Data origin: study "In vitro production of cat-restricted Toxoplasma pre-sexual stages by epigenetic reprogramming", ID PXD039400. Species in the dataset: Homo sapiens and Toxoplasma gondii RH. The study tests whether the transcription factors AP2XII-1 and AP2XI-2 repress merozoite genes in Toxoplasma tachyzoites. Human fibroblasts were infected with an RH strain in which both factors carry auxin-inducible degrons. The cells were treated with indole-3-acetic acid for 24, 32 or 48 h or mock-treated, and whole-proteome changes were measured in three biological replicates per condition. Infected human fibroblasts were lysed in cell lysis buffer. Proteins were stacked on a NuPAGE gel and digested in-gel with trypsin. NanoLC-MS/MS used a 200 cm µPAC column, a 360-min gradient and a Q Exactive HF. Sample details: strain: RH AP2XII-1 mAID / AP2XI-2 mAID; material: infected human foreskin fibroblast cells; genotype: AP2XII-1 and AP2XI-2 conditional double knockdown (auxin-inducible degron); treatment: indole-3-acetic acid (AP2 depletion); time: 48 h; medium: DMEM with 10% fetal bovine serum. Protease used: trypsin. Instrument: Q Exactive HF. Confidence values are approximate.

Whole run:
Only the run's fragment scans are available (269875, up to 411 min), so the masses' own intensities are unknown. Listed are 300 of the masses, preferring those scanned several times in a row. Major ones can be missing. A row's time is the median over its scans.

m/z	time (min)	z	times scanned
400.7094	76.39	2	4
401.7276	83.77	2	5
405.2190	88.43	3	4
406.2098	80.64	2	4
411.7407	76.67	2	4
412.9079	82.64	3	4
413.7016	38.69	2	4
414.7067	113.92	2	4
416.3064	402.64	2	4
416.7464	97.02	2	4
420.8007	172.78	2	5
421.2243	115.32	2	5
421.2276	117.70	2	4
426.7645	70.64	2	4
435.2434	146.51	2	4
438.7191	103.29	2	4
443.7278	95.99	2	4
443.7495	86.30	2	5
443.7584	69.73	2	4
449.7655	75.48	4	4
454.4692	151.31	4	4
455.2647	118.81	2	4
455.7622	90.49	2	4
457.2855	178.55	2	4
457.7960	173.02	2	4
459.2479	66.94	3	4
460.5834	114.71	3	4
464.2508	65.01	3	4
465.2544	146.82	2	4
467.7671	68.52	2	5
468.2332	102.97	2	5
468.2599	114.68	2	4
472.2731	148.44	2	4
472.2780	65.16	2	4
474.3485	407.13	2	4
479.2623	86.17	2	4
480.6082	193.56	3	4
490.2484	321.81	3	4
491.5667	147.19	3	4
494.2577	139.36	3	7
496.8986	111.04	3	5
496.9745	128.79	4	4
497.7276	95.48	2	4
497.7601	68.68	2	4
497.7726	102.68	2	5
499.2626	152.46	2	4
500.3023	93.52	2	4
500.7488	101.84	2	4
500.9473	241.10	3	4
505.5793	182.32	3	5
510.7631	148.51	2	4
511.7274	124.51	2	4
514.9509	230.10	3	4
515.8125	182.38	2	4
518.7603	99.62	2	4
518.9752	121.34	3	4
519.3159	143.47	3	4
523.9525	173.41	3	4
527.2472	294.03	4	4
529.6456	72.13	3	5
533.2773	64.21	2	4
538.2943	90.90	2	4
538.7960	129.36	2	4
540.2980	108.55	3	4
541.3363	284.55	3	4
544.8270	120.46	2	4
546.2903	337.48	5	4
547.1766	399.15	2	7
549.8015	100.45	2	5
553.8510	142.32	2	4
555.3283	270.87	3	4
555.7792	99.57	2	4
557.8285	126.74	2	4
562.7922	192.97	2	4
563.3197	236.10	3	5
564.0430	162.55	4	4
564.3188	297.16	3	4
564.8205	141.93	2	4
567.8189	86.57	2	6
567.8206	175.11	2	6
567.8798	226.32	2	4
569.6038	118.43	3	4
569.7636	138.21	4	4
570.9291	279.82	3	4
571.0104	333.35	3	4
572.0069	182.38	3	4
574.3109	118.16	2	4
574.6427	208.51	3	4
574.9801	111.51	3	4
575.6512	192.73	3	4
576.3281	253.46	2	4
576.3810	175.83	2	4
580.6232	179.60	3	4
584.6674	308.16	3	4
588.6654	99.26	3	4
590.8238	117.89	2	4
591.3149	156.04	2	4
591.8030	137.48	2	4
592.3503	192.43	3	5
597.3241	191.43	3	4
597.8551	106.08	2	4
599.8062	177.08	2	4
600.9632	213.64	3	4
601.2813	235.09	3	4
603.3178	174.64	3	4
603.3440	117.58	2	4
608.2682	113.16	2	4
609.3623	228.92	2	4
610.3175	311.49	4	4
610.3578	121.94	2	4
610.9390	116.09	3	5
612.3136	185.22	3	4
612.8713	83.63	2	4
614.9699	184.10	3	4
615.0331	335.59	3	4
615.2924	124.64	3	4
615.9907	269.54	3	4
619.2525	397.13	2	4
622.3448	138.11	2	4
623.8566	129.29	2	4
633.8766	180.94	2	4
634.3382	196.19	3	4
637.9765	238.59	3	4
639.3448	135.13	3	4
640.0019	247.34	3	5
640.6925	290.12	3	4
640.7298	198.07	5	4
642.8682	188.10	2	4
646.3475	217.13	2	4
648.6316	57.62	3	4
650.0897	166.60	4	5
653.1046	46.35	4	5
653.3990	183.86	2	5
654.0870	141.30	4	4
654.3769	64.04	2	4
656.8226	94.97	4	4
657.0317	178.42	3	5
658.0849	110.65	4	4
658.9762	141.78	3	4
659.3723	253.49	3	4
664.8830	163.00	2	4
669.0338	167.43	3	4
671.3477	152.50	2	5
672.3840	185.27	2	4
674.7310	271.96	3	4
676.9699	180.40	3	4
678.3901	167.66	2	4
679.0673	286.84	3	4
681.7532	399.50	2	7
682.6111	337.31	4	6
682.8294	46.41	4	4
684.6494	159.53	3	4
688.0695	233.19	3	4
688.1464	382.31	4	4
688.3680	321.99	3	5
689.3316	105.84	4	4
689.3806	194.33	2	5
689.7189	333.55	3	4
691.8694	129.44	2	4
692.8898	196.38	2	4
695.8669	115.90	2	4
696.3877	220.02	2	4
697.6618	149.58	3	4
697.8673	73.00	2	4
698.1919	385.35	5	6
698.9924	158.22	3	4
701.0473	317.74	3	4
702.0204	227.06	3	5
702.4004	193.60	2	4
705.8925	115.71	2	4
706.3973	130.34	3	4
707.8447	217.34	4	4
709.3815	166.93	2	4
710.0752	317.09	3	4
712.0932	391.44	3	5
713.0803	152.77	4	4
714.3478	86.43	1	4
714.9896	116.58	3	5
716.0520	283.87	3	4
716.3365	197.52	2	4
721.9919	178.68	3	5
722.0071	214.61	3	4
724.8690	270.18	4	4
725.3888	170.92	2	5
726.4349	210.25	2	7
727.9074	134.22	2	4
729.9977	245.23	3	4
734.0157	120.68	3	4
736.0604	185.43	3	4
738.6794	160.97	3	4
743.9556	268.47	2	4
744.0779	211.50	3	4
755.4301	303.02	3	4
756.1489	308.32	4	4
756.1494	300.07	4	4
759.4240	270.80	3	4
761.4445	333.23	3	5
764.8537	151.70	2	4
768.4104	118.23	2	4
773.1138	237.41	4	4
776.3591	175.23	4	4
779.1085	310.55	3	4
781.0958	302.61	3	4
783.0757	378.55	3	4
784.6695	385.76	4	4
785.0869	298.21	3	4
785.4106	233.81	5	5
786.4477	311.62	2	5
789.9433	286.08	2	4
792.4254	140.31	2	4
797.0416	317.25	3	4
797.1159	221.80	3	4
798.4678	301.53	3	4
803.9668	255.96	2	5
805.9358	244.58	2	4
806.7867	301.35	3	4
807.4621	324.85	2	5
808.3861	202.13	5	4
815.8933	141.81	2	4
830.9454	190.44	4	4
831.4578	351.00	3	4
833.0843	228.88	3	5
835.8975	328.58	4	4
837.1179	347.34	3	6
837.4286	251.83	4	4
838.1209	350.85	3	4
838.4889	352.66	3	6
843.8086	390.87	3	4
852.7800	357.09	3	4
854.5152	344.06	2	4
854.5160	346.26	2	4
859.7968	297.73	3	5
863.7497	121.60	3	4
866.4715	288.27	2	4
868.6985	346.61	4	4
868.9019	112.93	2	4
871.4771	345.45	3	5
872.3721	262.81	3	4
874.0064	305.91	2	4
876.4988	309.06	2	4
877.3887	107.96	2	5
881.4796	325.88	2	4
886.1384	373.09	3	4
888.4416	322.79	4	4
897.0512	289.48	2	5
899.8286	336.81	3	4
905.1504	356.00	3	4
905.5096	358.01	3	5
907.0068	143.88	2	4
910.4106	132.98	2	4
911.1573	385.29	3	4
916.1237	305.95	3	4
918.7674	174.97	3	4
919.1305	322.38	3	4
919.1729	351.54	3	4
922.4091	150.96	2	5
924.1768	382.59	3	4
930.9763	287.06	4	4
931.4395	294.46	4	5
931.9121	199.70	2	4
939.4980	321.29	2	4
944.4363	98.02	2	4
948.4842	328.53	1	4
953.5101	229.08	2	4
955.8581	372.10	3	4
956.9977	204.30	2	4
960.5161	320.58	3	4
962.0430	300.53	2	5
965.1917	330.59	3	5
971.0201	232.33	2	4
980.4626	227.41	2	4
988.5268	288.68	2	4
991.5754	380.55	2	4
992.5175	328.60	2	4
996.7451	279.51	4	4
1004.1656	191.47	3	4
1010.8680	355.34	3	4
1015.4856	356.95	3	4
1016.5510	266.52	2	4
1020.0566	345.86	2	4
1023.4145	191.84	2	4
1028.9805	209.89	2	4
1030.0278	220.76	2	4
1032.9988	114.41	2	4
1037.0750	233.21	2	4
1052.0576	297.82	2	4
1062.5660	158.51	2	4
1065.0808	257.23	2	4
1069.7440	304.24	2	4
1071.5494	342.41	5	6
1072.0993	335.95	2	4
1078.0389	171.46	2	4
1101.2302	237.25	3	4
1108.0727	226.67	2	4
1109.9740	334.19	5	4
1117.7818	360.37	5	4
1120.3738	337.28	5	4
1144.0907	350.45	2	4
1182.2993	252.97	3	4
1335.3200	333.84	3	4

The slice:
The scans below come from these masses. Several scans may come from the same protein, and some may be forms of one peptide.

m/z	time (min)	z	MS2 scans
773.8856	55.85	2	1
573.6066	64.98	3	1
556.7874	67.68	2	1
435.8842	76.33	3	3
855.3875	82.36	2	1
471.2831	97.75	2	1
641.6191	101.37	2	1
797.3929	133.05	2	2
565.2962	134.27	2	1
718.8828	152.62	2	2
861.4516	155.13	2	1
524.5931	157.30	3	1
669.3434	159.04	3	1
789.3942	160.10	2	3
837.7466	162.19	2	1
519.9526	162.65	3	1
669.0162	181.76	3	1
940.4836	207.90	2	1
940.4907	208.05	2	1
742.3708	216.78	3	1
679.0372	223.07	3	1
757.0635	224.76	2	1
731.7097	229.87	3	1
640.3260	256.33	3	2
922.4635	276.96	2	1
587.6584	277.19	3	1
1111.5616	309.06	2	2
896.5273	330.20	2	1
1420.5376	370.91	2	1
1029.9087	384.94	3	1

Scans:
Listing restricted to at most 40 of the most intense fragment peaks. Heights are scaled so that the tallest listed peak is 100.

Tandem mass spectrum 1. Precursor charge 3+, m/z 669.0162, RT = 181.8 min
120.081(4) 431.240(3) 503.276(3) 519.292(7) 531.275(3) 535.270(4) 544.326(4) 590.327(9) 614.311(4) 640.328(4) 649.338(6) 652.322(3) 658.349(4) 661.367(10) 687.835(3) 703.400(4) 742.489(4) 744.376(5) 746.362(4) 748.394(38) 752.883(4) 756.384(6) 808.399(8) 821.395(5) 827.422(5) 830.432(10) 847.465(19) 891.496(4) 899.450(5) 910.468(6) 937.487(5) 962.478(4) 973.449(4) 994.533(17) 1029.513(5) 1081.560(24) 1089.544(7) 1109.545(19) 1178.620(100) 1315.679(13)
Labelled peaks:
519.292  y5
590.327  y6
661.367  y7
748.394  y8
847.465  y9
994.533  y10
1081.560  y11
1178.620  y12
1315.679  y13
658.349  y13++
827.422  b7
830.432  y9-NH3
649.338  y13-H2O++
910.468  y17-NH3++
531.275  internal FFVH
756.384  internal PQFFVH
120.081  imm F
Interpretation: APQFFVHPSFVSAASLGSR (prob. 99%)
From: Uncharacterized protein (TGRH88_074240, A0A7J6K3S5, Toxoplasma gondii)

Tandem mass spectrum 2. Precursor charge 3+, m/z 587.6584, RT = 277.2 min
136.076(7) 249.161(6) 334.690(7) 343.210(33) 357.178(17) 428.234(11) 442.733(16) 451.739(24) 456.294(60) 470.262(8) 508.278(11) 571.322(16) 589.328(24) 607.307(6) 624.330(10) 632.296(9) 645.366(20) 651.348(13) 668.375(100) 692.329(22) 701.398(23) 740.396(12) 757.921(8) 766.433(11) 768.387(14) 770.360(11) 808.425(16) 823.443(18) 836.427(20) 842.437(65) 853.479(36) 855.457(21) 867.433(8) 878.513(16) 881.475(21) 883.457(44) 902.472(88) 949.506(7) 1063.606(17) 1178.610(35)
Labelled peaks:
645.366  y11++
571.322  b6
668.375  b7
136.076  imm Y
Interpretation: GLAVMVPIYALHHDPK (prob. 45%); alternatively NSKLETPLDLAALYGR (prob. 5%); alternatively other (prob. 50%)
More than one peptide fits the precursor and some of the fragments.
From: Cytochrome P450 3A43 (CYP3A43, Q9HB55, Homo sapiens), if the peptide is right

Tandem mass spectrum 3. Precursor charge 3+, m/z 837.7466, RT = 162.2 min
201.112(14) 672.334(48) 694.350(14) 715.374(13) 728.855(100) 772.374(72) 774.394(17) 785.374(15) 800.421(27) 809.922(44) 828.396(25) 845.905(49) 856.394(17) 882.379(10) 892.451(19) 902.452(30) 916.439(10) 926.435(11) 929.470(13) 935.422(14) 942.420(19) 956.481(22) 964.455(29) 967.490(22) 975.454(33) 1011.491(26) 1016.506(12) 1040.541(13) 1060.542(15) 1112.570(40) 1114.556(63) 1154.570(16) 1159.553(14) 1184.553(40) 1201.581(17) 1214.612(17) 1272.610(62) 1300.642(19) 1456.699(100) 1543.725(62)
Labelled peaks:
672.334  y6
800.421  y7
929.470  y8
1114.556  y10
1272.610  y12
1456.699  y14
728.855  y14++
1543.725  y15
772.374  y15++
845.905  y16++
902.452  y17++
1011.491  y19++
Interpretation: FSASPAFLFSPSSAGQEKPEEAAR (prob. 90%)
From: Uncharacterized protein (BN1205_062960, V4ZEN8, Toxoplasma gondii)

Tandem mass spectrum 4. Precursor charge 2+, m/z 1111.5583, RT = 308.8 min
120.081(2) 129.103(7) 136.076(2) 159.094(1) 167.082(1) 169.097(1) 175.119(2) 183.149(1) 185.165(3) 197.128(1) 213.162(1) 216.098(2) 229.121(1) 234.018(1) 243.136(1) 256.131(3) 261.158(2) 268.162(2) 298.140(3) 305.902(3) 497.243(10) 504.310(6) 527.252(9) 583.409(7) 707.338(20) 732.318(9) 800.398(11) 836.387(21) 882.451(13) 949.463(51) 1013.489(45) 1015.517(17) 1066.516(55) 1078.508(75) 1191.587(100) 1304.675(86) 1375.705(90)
Labelled peaks:
261.158  y2
1304.675  y12
1375.705  y13
1078.508  b9
129.103  y1-H2O
Interpretation: RC(+57.02)RISSSAC(+57.02)EDLSAALIANK (prob. 30%); alternatively APSQASRRM(+15.99)LGSYPIPASC(+57.02)R with an M+1 precursor (prob. 15%); alternatively other (prob. 55%)
More than one peptide fits the precursor and some of the fragments.
From: NACHT, LRR and PYD domains-containing protein 12 (NLRP12, P59046, Homo sapiens), if the peptide is right

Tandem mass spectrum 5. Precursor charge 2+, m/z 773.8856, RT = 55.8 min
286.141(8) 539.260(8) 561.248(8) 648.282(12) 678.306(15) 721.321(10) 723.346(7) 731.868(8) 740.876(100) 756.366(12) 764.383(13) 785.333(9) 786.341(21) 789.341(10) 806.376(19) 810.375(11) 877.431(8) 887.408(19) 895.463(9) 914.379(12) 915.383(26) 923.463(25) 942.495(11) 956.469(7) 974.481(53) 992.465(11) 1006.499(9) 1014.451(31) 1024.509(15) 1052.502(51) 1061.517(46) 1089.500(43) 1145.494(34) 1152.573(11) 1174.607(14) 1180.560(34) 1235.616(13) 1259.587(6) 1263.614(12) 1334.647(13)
Labelled peaks:
877.431  y8
974.481  y9
1061.517  y10
1174.607  y11
956.469  y9-H2O
1152.573  b12-H2O
Interpretation: EATALSPASDNLTEK (prob. 90%)
From: DnaJ domain-containing protein (BN1205_082450, A0A125YQ72, Toxoplasma gondii)

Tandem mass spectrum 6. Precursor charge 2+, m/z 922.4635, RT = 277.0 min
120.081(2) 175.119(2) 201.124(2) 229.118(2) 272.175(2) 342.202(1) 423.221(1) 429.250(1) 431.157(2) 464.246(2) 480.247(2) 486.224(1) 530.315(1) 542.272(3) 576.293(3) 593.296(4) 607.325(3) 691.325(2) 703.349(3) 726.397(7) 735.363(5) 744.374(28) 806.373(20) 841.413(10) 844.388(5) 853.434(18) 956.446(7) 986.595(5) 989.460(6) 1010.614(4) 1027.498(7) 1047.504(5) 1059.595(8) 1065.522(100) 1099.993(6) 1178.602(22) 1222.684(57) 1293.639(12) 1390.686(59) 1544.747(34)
Labelled peaks:
175.119  y1
464.246  y4
593.296  y5
853.434  y7
1065.522  y9
1178.602  y10
1293.639  y11
1390.686  y12
744.374  y13++
1544.747  y14
1047.504  y9-H2O
735.363  y13-H2O++
272.175  a2
201.124  internal DL-CO
229.118  internal DL
423.221  internal PPDL
120.081  imm F
Interpretation: LWGPPDLPDFLETTSR (prob. 99%)
From: ribonuclease Z (BN1205_061380, V4Z6D3, Toxoplasma gondii)

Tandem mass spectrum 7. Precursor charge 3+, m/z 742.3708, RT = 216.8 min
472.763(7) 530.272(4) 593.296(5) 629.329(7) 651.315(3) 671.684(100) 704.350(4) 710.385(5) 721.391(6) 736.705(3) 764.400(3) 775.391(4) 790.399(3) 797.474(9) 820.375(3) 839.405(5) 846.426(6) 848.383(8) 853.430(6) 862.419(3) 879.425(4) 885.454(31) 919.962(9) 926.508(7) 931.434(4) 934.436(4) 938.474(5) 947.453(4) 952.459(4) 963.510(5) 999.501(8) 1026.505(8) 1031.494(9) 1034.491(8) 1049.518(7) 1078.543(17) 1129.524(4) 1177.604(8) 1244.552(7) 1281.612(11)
Labelled peaks:
593.296  y4
721.391  y5
963.510  y7
1078.543  y8
1177.604  y9
848.383  b8
947.453  b9
1031.494  b18-NH3++
736.705  precursor-NH3+++
Interpretation: IDGDKDGFVTVDELKDW(+31.99)IK (prob. 35%); alternatively other (prob. 65%)
From: Calumenin (CALU, O43852, Homo sapiens), if the peptide is right

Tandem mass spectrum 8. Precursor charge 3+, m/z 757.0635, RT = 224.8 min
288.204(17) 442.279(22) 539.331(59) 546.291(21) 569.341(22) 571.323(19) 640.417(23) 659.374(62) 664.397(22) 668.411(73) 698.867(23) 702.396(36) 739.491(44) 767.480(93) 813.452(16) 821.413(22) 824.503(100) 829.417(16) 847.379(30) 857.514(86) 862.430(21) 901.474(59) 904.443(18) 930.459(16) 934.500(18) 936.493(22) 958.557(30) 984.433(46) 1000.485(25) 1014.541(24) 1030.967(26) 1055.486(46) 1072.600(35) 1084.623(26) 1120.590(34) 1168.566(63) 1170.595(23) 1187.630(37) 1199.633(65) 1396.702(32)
Labelled peaks:
847.379  y8
984.433  y9
1055.486  y10
1168.566  y11
702.396  b14-H2O++
Interpretation: IGTTETALSLLLAHADSSENPK with an M+1 precursor (prob. 60%); alternatively other (prob. 40%)
From: Uncharacterized protein (TGRH88_074240, A0A7J6K3S5, Toxoplasma gondii), if the peptide is right

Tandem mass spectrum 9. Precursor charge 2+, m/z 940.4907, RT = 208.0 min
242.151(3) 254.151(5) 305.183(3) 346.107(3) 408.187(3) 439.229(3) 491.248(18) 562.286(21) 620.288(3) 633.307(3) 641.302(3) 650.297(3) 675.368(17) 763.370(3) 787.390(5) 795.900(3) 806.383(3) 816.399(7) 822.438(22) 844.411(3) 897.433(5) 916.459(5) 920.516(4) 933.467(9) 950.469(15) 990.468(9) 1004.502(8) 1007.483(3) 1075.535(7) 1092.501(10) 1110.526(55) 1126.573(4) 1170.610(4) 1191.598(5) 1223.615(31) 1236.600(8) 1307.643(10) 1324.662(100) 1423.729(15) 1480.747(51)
Labelled peaks:
305.183  y3
491.248  y5
562.286  y6
675.368  y7
822.438  y8
1110.526  y10
1223.615  y11
1324.662  y12
1423.729  y13
1480.747  y14
933.467  y9-NH3
1307.643  y12-NH3
795.900  y15-H2O++
254.151  b3-H2O
439.229  b5-H2O
242.151  internal IQ
Interpretation: GTIQGVTLC(+57.02)QFLAGEASK (prob. 90%)
From: Dense granule protein GRA12 (TGVEG_275850, V5B308, Toxoplasma gondii)

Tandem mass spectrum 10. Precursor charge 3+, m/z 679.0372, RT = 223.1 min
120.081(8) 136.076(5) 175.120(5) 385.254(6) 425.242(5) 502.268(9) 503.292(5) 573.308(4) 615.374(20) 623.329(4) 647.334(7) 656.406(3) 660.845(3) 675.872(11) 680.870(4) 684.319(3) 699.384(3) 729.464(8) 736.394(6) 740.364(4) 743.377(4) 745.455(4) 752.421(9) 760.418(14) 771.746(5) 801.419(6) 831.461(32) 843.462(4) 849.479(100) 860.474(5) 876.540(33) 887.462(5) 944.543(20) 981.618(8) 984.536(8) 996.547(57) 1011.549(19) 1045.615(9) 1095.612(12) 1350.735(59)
Labelled peaks:
175.120  y1
385.254  y3
615.374  y5
752.421  y6
849.479  y7
425.242  y7++
996.547  y8
1095.612  y9
1350.735  y12
675.872  y12++
502.268  internal PSAVF
120.081  imm F
Interpretation: LGPAFQAPSAVFPHMVPIR (prob. 90%)
From: Uncharacterized protein (TGRH88_074240, A0A7J6K3S5, Toxoplasma gondii)

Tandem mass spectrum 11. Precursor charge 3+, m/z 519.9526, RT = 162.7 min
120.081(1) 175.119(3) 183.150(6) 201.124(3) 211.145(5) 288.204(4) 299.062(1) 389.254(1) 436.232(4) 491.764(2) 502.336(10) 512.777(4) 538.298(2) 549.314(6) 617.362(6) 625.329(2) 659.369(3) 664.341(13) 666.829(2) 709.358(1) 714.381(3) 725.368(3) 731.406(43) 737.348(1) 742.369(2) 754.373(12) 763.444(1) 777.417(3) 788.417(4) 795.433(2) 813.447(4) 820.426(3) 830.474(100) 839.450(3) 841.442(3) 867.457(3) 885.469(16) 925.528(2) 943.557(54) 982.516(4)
Labelled peaks:
175.119  y1
436.232  y3
549.314  y4
664.341  y5
820.426  y7
538.298  b5
795.433  b8
120.081  imm F
Interpretation: SVHLTVTGVDLFNR (prob. 90%)
From: Dense granule protein GRA12 (TGVEG_275850, V5B308, Toxoplasma gondii)

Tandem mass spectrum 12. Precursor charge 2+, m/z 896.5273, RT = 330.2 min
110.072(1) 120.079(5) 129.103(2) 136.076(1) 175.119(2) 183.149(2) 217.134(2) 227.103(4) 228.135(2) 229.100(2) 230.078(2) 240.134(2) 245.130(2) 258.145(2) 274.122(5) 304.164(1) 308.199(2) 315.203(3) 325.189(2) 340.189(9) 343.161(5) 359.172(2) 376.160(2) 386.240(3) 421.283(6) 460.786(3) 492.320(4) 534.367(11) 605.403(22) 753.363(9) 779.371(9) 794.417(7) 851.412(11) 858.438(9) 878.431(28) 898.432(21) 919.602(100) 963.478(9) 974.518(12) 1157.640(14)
Labelled peaks:
315.203  y3
386.240  y4
919.602  y9
274.122  b3
129.103  y1-H2O
240.134  internal APA
308.199  internal LPP
340.189  internal PEL
421.283  internal LLPP
534.367  internal PPLII
605.403  internal PPLIIA
120.079  imm F
Interpretation: AAMFPELLPPLIIAPAK (prob. 30%); alternatively other (prob. 70%)
From: ribonuclease Z (BN1205_061380, V4Z6D3, Toxoplasma gondii), if the peptide is right

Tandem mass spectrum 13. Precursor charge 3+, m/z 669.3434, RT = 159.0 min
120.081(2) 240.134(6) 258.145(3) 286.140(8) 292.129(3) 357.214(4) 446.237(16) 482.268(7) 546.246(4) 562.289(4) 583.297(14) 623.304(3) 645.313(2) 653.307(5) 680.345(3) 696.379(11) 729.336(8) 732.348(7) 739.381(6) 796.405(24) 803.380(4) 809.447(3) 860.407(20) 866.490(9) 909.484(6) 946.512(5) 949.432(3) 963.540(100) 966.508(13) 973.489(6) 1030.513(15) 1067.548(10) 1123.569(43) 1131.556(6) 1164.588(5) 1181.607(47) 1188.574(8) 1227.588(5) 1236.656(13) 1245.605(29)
Labelled peaks:
546.246  y4
645.313  y5
732.348  y6
803.380  y7
860.407  y8
973.489  y9
1030.513  y10
1131.556  y11
1188.574  y12
1245.605  y13
623.304  y13++
258.145  b3
357.214  b4
739.381  y7-CH4SO
796.405  y8-CH4SO
966.508  y10-CH4SO
1181.607  y13-CH4SO
1227.588  y13-H2O
240.134  b3-H2O
292.129  internal SGF
120.081  imm F
Interpretation: GSIVSGFIGGTGLGASVSHM(+15.99)R (prob. 99%)
From: Dense granule protein GRA12 (TGVEG_275850, V5B308, Toxoplasma gondii)
Likely interfering peptide: LGDVGMAELC(+57.02)PGLLHPSSR, charge 3, m/z 670.34; its peaks: b3 286.140, y4 446.237, y5 583.297, y6 696.379, y8 866.490, y9 963.540, y10 1123.569, y11 1236.656

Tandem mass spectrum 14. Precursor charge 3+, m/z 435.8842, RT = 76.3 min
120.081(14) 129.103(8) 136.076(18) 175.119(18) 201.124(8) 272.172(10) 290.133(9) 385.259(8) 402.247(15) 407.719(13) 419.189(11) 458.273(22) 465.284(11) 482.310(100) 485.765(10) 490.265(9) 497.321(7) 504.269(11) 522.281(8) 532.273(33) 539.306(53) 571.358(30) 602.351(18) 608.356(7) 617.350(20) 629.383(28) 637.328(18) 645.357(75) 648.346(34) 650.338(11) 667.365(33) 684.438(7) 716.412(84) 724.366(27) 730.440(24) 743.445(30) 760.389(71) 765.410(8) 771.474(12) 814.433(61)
Labelled peaks:
175.119  y1
402.247  y3
539.306  y4
667.365  y5
814.433  y6
407.719  y6++
485.765  y8++
522.281  y4-NH3
650.338  y5-NH3
120.081  imm F
136.076  imm Y
Interpretation: DGYGVFQHLNR (prob. 99%)
From: Dense granule protein GRA12 (TGVEG_275850, V5B308, Toxoplasma gondii)

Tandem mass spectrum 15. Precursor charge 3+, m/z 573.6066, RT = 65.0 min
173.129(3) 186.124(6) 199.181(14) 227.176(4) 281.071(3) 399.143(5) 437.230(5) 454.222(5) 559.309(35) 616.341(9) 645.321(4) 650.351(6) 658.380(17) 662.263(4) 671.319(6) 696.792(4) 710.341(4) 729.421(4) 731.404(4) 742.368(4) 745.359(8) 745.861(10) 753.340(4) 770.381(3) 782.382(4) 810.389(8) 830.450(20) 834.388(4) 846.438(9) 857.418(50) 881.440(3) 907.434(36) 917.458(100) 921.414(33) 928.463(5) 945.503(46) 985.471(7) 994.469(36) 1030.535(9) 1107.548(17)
Labelled peaks:
650.351  y5
810.389  y6
907.434  y7
454.222  y7++
994.469  y8
1107.548  y9
753.340  y12++
186.124  a2
399.143  internal TC(+57.02)H
662.263  internal PC(+57.02)FEQ
Interpretation: NVTC(+57.02)HLSPC(+57.02)FEQVK (prob. 90%)
From: Small ribosomal subunit protein uS17 (BN1205_067990, B9PMU7, Toxoplasma gondii)

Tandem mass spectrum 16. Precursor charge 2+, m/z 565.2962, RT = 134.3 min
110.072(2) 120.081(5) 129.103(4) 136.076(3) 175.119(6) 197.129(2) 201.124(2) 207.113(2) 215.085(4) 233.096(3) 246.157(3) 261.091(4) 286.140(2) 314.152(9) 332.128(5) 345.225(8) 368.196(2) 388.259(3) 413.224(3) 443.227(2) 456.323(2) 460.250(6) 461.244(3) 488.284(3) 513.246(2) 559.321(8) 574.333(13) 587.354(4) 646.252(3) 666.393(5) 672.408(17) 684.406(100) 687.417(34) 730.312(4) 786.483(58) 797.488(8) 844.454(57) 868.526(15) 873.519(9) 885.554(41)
Labelled peaks:
175.119  y1
345.225  y3
460.250  y4
559.321  y5
672.408  y6
844.454  y8
286.140  b3
443.227  y4-NH3
Interpretation: GDIGDLVDLGR (prob. 99%)
From: Dense granule protein GRA12 (TGVEG_275850, V5B308, Toxoplasma gondii)
Likely interfering peptide: EMAIPVLEAR, charge 2, m/z 564.81; its peaks: y2 246.157, b2 261.091, b3 332.128, y4 488.284, y5 587.354, y6 684.406, y7 797.488, y8 868.526

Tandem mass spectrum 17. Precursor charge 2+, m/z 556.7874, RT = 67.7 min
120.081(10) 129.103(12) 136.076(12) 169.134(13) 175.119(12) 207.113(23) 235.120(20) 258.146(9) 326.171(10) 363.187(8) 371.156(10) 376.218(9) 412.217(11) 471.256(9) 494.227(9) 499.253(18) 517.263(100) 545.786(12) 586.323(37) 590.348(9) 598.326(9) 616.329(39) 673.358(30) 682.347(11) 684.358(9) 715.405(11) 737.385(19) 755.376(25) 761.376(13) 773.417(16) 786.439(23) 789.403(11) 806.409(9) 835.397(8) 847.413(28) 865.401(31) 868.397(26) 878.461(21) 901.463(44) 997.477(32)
Labelled peaks:
363.187  y3
517.263  y5
616.329  y6
715.405  y7
878.461  y8
129.103  y1-H2O
258.146  y2-H2O
499.253  y5-H2O
598.326  y6-H2O
207.113  a2
371.156  internal PGSE
120.081  imm F
136.076  imm Y
Interpretation: SFYVVPGSEK (prob. 99%)
From: Uncharacterized protein (TGRH88_074240, A0A7J6K3S5, Toxoplasma gondii)
Likely interfering peptide: LPDLSPVENK, charge 2, m/z 556.30; its peaks: b3 326.171, y5 586.323, y7 786.439, y8 901.463

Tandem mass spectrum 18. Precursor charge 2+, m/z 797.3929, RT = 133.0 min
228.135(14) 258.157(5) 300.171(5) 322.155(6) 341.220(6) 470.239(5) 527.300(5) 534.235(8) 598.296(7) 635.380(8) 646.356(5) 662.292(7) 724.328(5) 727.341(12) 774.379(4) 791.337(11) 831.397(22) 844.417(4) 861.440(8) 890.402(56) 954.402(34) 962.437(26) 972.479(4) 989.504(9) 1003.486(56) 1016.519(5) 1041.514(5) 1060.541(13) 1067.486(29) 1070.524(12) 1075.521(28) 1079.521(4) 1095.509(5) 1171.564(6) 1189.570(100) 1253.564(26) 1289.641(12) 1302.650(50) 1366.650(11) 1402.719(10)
Labelled peaks:
322.155  y2
534.235  y4
662.292  y5
791.337  y6
954.402  y7
1067.486  y8
1253.564  y9
1366.650  y10
228.135  b2
341.220  b3
527.300  b4
1060.541  b8
258.157  y2-CH4SO
470.239  y4-CH4SO
598.296  y5-CH4SO
727.341  y6-CH4SO
890.402  y7-CH4SO
1003.486  y8-CH4SO
1189.570  y9-CH4SO
1302.650  y10-CH4SO
Interpretation: VQIWLYEQPDM(+15.99)R (prob. 99%)
From: Small nuclear ribonucleoprotein E (BN1205_055490, B9PX68, Toxoplasma gondii)

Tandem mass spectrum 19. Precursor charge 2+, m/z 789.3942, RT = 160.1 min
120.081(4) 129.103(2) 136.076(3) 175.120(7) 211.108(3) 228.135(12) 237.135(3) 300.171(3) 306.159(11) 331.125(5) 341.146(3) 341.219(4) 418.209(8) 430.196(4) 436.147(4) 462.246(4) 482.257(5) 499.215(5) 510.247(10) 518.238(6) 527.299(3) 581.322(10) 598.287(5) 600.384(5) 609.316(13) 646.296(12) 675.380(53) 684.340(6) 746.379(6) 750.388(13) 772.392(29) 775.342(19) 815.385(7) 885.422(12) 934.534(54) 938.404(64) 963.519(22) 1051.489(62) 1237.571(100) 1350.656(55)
Against scan 18, the neutral mass is about 16.00 Da lighter. Shared peaks include that scan's b2, b3 and b4. Shifted by that mass: scan 18's y2 to 306.159, y4 to 518.238, y5 to 646.296, y6 to 775.342, y7 to 938.404.
Labelled peaks:
175.120  y1
306.159  y2
518.238  y4
646.296  y5
775.342  y6
938.404  y7
1051.489  y8
1237.571  y9
1350.656  y10
228.135  b2
341.219  b3
527.299  b4
211.108  b2-NH3
300.171  internal IW
341.146  internal QPD
136.076  imm Y
Interpretation: VQIWLYEQPDMR (prob. 99%)
From: Small nuclear ribonucleoprotein E (BN1205_055490, B9PX68, Toxoplasma gondii)

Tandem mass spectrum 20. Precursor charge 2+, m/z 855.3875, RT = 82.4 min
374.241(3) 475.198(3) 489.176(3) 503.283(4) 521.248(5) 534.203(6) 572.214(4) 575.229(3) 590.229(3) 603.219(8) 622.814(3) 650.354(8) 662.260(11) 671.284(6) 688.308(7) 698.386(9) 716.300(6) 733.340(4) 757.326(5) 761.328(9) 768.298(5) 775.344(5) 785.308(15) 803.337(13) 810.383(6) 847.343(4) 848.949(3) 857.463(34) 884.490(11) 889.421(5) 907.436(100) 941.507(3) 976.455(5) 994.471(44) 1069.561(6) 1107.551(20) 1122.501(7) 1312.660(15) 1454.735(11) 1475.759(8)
Relative to scan 15, this peptide measures about 9.04 Da lighter. The peaks in common include that scan's y5, y6, y7, y8 and y9.
Labelled peaks:
374.241  y3
503.283  y4
650.354  y5
810.383  y6
907.436  y7
994.471  y8
1107.551  y9
622.814  y10++
603.219  b5
716.300  b6
803.337  b7
889.421  y7-H2O
976.455  y8-H2O
575.229  a5
688.308  a6
775.344  a7
489.176  internal VTC(+47.98)H
534.203  internal PC(+57.02)FE
662.260  internal PC(+57.02)FEQ
761.328  internal PC(+57.02)FEQV
Interpretation: NVTC(+47.98)HLSPC(+57.02)FEQVK (prob. 85%); alternatively other (prob. 15%)
From: Small ribosomal subunit protein uS17 (BN1205_067990, B9PMU7, Toxoplasma gondii)

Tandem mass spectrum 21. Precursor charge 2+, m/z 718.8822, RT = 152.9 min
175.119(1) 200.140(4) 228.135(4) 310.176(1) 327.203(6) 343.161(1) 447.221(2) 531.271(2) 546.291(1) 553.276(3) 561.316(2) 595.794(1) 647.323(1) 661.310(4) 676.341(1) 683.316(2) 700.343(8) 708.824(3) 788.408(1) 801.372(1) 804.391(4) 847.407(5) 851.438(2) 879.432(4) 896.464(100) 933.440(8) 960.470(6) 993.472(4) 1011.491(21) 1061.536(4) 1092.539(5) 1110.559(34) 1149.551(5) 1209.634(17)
Labelled peaks:
175.119  y1
553.276  y5
700.343  y6
896.464  y8
1011.491  y9
1110.559  y10
1209.634  y11
228.135  b2
327.203  b3
683.316  y6-NH3
879.432  y8-NH3
993.472  y9-H2O
310.176  b3-NH3
200.140  a2
Interpretation: NLVVDPVFGTYGR (prob. 99%)
From: Dense granule protein GRA12 (TGVEG_275850, V5B308, Toxoplasma gondii)

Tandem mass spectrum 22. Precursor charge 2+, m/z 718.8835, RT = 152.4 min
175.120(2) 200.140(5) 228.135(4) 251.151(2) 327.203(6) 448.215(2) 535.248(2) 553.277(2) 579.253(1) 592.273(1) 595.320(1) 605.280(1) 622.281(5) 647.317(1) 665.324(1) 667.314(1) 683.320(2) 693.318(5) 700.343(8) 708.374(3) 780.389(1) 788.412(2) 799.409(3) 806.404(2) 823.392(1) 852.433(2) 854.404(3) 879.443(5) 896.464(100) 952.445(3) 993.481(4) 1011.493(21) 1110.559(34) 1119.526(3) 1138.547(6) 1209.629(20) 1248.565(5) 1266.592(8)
Same precursor as scan 21. The peaks in common include that scan's b3, y1, y5, y6, y8, y9, y10 and y11.
Labelled peaks:
175.120  y1
553.277  y5
700.343  y6
799.409  y7
896.464  y8
1011.493  y9
1110.559  y10
1209.629  y11
228.135  b2
327.203  b3
683.320  y6-NH3
879.443  y8-NH3
993.481  y9-H2O
200.140  a2
Interpretation: NLVVDPVFGTYGR (prob. 99%)
From: Dense granule protein GRA12 (TGVEG_275850, V5B308, Toxoplasma gondii)

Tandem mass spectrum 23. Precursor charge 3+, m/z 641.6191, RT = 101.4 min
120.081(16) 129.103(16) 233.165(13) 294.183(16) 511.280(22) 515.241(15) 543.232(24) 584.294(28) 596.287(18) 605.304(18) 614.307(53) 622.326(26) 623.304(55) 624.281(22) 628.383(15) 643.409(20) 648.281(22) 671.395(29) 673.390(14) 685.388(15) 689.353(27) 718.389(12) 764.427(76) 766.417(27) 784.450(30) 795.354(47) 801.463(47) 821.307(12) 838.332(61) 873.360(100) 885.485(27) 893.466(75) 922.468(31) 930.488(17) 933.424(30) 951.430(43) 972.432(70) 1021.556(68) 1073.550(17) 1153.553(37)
Labelled peaks:
873.360  y6
972.432  y7
933.424  y15++
838.332  b8
951.430  b9
129.103  y1-H2O
648.281  b6-H2O
821.307  b8-NH3
Interpretation: GHDLNEDGLVSW(+31.99)EEYK (prob. 35%); alternatively other (prob. 65%)
From: Calumenin (CALU, O43852, Homo sapiens), if the peptide is right

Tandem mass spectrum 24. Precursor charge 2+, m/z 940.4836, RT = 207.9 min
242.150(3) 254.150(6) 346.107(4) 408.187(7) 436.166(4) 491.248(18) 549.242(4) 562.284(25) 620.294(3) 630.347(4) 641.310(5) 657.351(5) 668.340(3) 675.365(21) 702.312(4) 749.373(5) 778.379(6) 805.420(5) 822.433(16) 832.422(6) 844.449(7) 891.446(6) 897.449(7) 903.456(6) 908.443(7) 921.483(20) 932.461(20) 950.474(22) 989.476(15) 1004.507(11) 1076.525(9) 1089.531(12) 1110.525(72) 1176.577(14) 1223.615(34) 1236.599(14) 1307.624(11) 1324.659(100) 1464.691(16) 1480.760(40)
Same precursor as scan 9 and at about the same time. The peaks in common include that scan's y5, y6, y7, y8, y10, y11, y12 and y14.
Labelled peaks:
491.248  y5
562.284  y6
675.365  y7
822.433  y8
1110.525  y10
1223.615  y11
1324.659  y12
1480.760  y14
657.351  b7
805.420  y8-NH3
1307.624  y12-NH3
903.456  y17-NH3++
254.150  b3-H2O
242.150  internal IQ
436.166  internal C(+57.02)QF
Interpretation: GTIQGVTLC(+57.02)QFLAGEASK (prob. 90%)
From: Dense granule protein GRA12 (TGVEG_275850, V5B308, Toxoplasma gondii)

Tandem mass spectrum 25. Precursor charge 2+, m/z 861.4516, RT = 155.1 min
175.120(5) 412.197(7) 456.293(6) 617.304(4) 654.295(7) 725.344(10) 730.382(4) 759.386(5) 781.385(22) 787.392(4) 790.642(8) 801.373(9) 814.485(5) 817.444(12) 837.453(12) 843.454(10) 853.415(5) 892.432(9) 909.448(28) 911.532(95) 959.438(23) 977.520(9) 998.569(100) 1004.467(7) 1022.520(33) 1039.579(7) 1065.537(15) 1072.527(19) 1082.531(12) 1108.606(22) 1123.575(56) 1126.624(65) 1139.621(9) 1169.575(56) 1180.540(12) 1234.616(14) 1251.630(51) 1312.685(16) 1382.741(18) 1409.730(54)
Labelled peaks:
175.120  y1
781.385  y6
909.448  y7
1022.520  y8
1123.575  y9
1251.630  y10
892.432  y7-NH3
1234.616  y10-NH3
617.304  y10-H2O++
Interpretation: GVASGVQTLQSW(+31.99)TSLR (prob. 35%); alternatively other (prob. 65%)
From: Uncharacterized protein (TGRH88_074240, A0A7J6K3S5, Toxoplasma gondii), if the peptide is right

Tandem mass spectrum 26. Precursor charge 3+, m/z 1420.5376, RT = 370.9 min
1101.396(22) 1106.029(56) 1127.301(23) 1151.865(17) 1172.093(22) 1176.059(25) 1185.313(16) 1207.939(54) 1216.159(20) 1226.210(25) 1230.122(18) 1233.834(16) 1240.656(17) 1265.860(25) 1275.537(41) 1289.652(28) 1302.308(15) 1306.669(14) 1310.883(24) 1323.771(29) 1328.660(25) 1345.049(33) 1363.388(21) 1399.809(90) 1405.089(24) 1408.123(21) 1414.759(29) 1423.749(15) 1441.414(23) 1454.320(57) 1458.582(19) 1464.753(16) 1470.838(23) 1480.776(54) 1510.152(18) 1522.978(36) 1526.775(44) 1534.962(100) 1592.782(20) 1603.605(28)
Labelled peaks: -
Interpretation: unknown

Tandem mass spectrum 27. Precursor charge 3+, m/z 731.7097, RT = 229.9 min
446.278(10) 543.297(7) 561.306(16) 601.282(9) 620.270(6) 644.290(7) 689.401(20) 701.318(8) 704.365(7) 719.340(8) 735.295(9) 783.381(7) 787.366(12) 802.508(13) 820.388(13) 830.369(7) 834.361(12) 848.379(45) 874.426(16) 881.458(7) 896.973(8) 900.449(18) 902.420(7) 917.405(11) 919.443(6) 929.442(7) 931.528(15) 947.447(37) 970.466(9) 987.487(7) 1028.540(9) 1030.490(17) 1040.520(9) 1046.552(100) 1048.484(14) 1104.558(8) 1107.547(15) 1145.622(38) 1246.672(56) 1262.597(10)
Labelled peaks:
446.278  y3
561.306  y4
689.401  y5
931.528  y7
1046.552  y8
1145.622  y9
1246.672  y10
896.973  y15++
1040.520  y18++
644.290  b6
701.318  b7
848.379  b8
947.447  b9
1048.484  b10
1262.597  b12
874.426  b16++
543.297  y4-H2O
1028.540  y8-H2O
830.369  b8-H2O
929.442  b9-H2O
1030.490  b10-H2O
820.388  a8
Interpretation: IDGDKDGFVTVDELKDWIK (prob. 99%)
From: Calumenin (CALU, O43852, Homo sapiens)

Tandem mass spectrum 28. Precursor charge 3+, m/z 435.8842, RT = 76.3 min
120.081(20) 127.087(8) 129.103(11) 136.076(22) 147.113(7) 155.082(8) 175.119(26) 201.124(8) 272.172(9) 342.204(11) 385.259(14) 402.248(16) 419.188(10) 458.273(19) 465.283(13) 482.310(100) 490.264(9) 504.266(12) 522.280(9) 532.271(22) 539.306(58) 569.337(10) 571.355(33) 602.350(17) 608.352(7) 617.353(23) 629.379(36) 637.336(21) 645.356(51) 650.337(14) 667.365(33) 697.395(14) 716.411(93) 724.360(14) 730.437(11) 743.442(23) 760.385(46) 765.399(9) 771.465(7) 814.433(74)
Same precursor as scan 14 and at about the same time. The peaks in common include that scan's y1, y3, y4, y5 and y6.
Labelled peaks:
175.119  y1
402.248  y3
539.306  y4
667.365  y5
814.433  y6
522.280  y4-NH3
650.337  y5-NH3
120.081  imm F
136.076  imm Y
Interpretation: DGYGVFQHLNR (prob. 99%)
From: Dense granule protein GRA12 (TGVEG_275850, V5B308, Toxoplasma gondii)

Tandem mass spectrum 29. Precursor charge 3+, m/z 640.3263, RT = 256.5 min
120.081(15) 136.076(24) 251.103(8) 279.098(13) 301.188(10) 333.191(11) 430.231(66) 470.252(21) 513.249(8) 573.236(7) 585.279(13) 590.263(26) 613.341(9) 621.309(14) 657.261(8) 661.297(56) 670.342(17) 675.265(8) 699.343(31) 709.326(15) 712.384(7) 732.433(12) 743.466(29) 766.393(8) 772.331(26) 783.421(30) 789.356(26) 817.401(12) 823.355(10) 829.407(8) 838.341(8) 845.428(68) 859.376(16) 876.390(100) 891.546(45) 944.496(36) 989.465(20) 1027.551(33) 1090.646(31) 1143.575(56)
Labelled peaks:
430.231  y4
590.263  y5
661.297  y6
789.356  y7
876.390  y8
989.465  y9
712.384  b6
783.421  b7
573.236  y5-NH3
772.331  y7-NH3
859.376  y8-NH3
766.393  b7-NH3
120.081  imm F
Interpretation: LLEQVEAFLSQAC(+57.02)PGEK (prob. 99%)
From: Uncharacterized protein (TGRH88_074240, A0A7J6K3S5, Toxoplasma gondii)

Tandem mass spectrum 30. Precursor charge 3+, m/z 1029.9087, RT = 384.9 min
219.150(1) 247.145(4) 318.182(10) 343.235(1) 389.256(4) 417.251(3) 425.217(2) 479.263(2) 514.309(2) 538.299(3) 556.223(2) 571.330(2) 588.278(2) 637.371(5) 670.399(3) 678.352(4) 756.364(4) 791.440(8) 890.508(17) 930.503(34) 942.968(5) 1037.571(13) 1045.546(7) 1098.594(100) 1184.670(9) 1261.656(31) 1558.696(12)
Labelled peaks:
343.235  y3
930.503  y8
1098.594  y10
1261.656  y11
247.145  b2
318.182  b3
417.251  b4
514.309  b5
571.330  b6
670.399  b7
219.150  a2
389.256  a4
425.217  internal PQAQ
479.263  internal PGVPQ
538.299  internal PQAQL
588.278  internal PTFNQ
637.371  internal PQAQLV
Interpretation: VFAVPGVPQAQLVFFLLYPAPTFNQPVK (prob. 90%)
From: Dense granule protein GRA12 (TGVEG_275850, V5B308, Toxoplasma gondii)

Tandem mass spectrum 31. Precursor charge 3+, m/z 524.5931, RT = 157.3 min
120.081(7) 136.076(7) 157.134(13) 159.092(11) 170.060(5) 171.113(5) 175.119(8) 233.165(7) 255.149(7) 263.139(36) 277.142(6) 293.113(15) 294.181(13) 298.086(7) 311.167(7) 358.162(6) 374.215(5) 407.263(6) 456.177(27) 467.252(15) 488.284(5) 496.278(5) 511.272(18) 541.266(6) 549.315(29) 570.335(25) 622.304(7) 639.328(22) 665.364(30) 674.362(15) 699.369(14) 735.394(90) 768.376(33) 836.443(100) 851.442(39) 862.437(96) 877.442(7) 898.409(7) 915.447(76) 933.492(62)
Labelled peaks:
175.119  y1
374.215  y3
511.272  y4
639.328  y5
768.376  y6
915.447  y7
622.304  y5-NH3
898.409  y7-NH3
358.162  internal LDE
120.081  imm F
159.092  imm W
Interpretation: WLDELFEQHQAR (prob. 99%)
From: Dense granule protein GRA12 (TGVEG_275850, V5B308, Toxoplasma gondii)
Likely interfering peptide: IPTWFLNR, charge 2, m/z 523.79; its peaks: y4 549.315, y5 735.394, y6 836.443, y7 933.492

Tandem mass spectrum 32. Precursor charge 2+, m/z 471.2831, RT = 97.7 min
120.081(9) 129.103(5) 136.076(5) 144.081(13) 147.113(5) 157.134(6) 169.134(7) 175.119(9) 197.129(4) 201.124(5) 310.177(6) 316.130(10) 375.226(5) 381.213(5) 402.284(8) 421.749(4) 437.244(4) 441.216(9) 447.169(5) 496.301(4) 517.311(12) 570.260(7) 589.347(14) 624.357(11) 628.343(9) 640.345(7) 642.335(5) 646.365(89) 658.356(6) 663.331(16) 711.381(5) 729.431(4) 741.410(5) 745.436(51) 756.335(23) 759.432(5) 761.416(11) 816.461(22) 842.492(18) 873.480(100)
Labelled peaks:
175.119  y1
589.347  y5
646.365  y6
745.436  y7
842.492  y8
421.749  y8++
197.129  b2
169.134  a2
120.081  imm F
Interpretation: VPVGPLFGR (prob. 99%)
From: ribonuclease Z (BN1205_061380, V4Z6D3, Toxoplasma gondii)

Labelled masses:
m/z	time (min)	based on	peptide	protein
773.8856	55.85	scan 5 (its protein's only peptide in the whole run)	EATALSPASDNLTEK	DnaJ domain-containing protein (A0A125YQ72) (rests on one peptide)
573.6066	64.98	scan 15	NVTC(+57.02)HLSPC(+57.02)FEQVK	Small ribosomal subunit protein uS17 (B9PMU7)
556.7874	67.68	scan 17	SFYVVPGSEK	Uncharacterized protein (A0A7J6K3S5)
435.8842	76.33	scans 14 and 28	DGYGVFQHLNR	Dense granule protein GRA12 (V5B308)
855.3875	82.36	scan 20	NVTC(+47.98)HLSPC(+57.02)FEQVK	Small ribosomal subunit protein uS17 (B9PMU7)
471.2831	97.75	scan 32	VPVGPLFGR	ribonuclease Z (V4Z6D3)
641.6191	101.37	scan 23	GHDLNEDGLVSW(+31.99)EEYK (only a guess)	CALU, if the peptide is right
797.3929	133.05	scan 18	VQIWLYEQPDM(+15.99)R	Small nuclear ribonucleoprotein E (B9PX68)
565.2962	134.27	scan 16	GDIGDLVDLGR	Dense granule protein GRA12 (V5B308)
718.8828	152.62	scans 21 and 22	NLVVDPVFGTYGR	Dense granule protein GRA12 (V5B308)
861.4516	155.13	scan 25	GVASGVQTLQSW(+31.99)TSLR (only a guess)	Uncharacterized protein (A0A7J6K3S5), if the peptide is right
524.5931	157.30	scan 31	WLDELFEQHQAR	Dense granule protein GRA12 (V5B308)
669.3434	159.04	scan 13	GSIVSGFIGGTGLGASVSHM(+15.99)R	Dense granule protein GRA12 (V5B308)
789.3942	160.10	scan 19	VQIWLYEQPDMR	Small nuclear ribonucleoprotein E (B9PX68)
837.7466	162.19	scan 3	FSASPAFLFSPSSAGQEKPEEAAR	Uncharacterized protein (V4ZEN8)
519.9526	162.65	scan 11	SVHLTVTGVDLFNR	Dense granule protein GRA12 (V5B308)
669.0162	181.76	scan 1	APQFFVHPSFVSAASLGSR	Uncharacterized protein (A0A7J6K3S5)
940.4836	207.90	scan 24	GTIQGVTLC(+57.02)QFLAGEASK	Dense granule protein GRA12 (V5B308)
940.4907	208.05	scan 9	GTIQGVTLC(+57.02)QFLAGEASK	Dense granule protein GRA12 (V5B308)
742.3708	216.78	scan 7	IDGDKDGFVTVDELKDW(+31.99)IK (only a guess)	CALU, if the peptide is right
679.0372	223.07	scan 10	LGPAFQAPSAVFPHMVPIR	Uncharacterized protein (A0A7J6K3S5)
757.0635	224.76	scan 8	IGTTETALSLLLAHADSSENPK with an M+1 precursor (uncertain)	Uncharacterized protein (A0A7J6K3S5), if the peptide is right
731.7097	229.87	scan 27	IDGDKDGFVTVDELKDWIK	CALU
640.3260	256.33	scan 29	LLEQVEAFLSQAC(+57.02)PGEK	Uncharacterized protein (A0A7J6K3S5)
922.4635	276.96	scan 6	LWGPPDLPDFLETTSR	ribonuclease Z (V4Z6D3)
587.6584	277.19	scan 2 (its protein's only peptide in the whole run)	GLAVMVPIYALHHDPK (only a guess)	CYP3A43, if the peptide is right (rests on one peptide)
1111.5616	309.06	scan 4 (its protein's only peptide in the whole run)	RC(+57.02)RISSSAC(+57.02)EDLSAALIANK (only a guess)	NLRP12, if the peptide is right (rests on one peptide)
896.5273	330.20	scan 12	AAMFPELLPPLIIAPAK (only a guess)	ribonuclease Z (V4Z6D3), if the peptide is right
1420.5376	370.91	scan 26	unknown	-
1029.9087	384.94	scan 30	VFAVPGVPQAQLVFFLLYPAPTFNQPVK	Dense granule protein GRA12 (V5B308)

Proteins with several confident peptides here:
- Scans 1, 10, 17 and 29: 4 peptides of Uncharacterized protein (TGRH88_074240, A0A7J6K3S5, Toxoplasma gondii). These scans cover residues 74-90, 1026-1044, 1052-1061 and 1063-1081 of its 1289 residues. Scans 8 and 25 may belong here too.
- Scans 6 and 32: 2 peptides of ribonuclease Z (BN1205_061380, V4Z6D3, Toxoplasma gondii). These scans cover residues 87-102 and 434-442 of its 1062 residues. Scan 12 may belong here too.
- Scans 9, 11, 13, 14, 16, 21, 22, 24, 28, 30 and 31: 8 peptides of Dense granule protein GRA12 (TGVEG_275850, V5B308, Toxoplasma gondii). These scans cover residues 83-95, 112-123, 192-230, 237-257, 259-269, 305-322 and 335-348 of its 419 residues.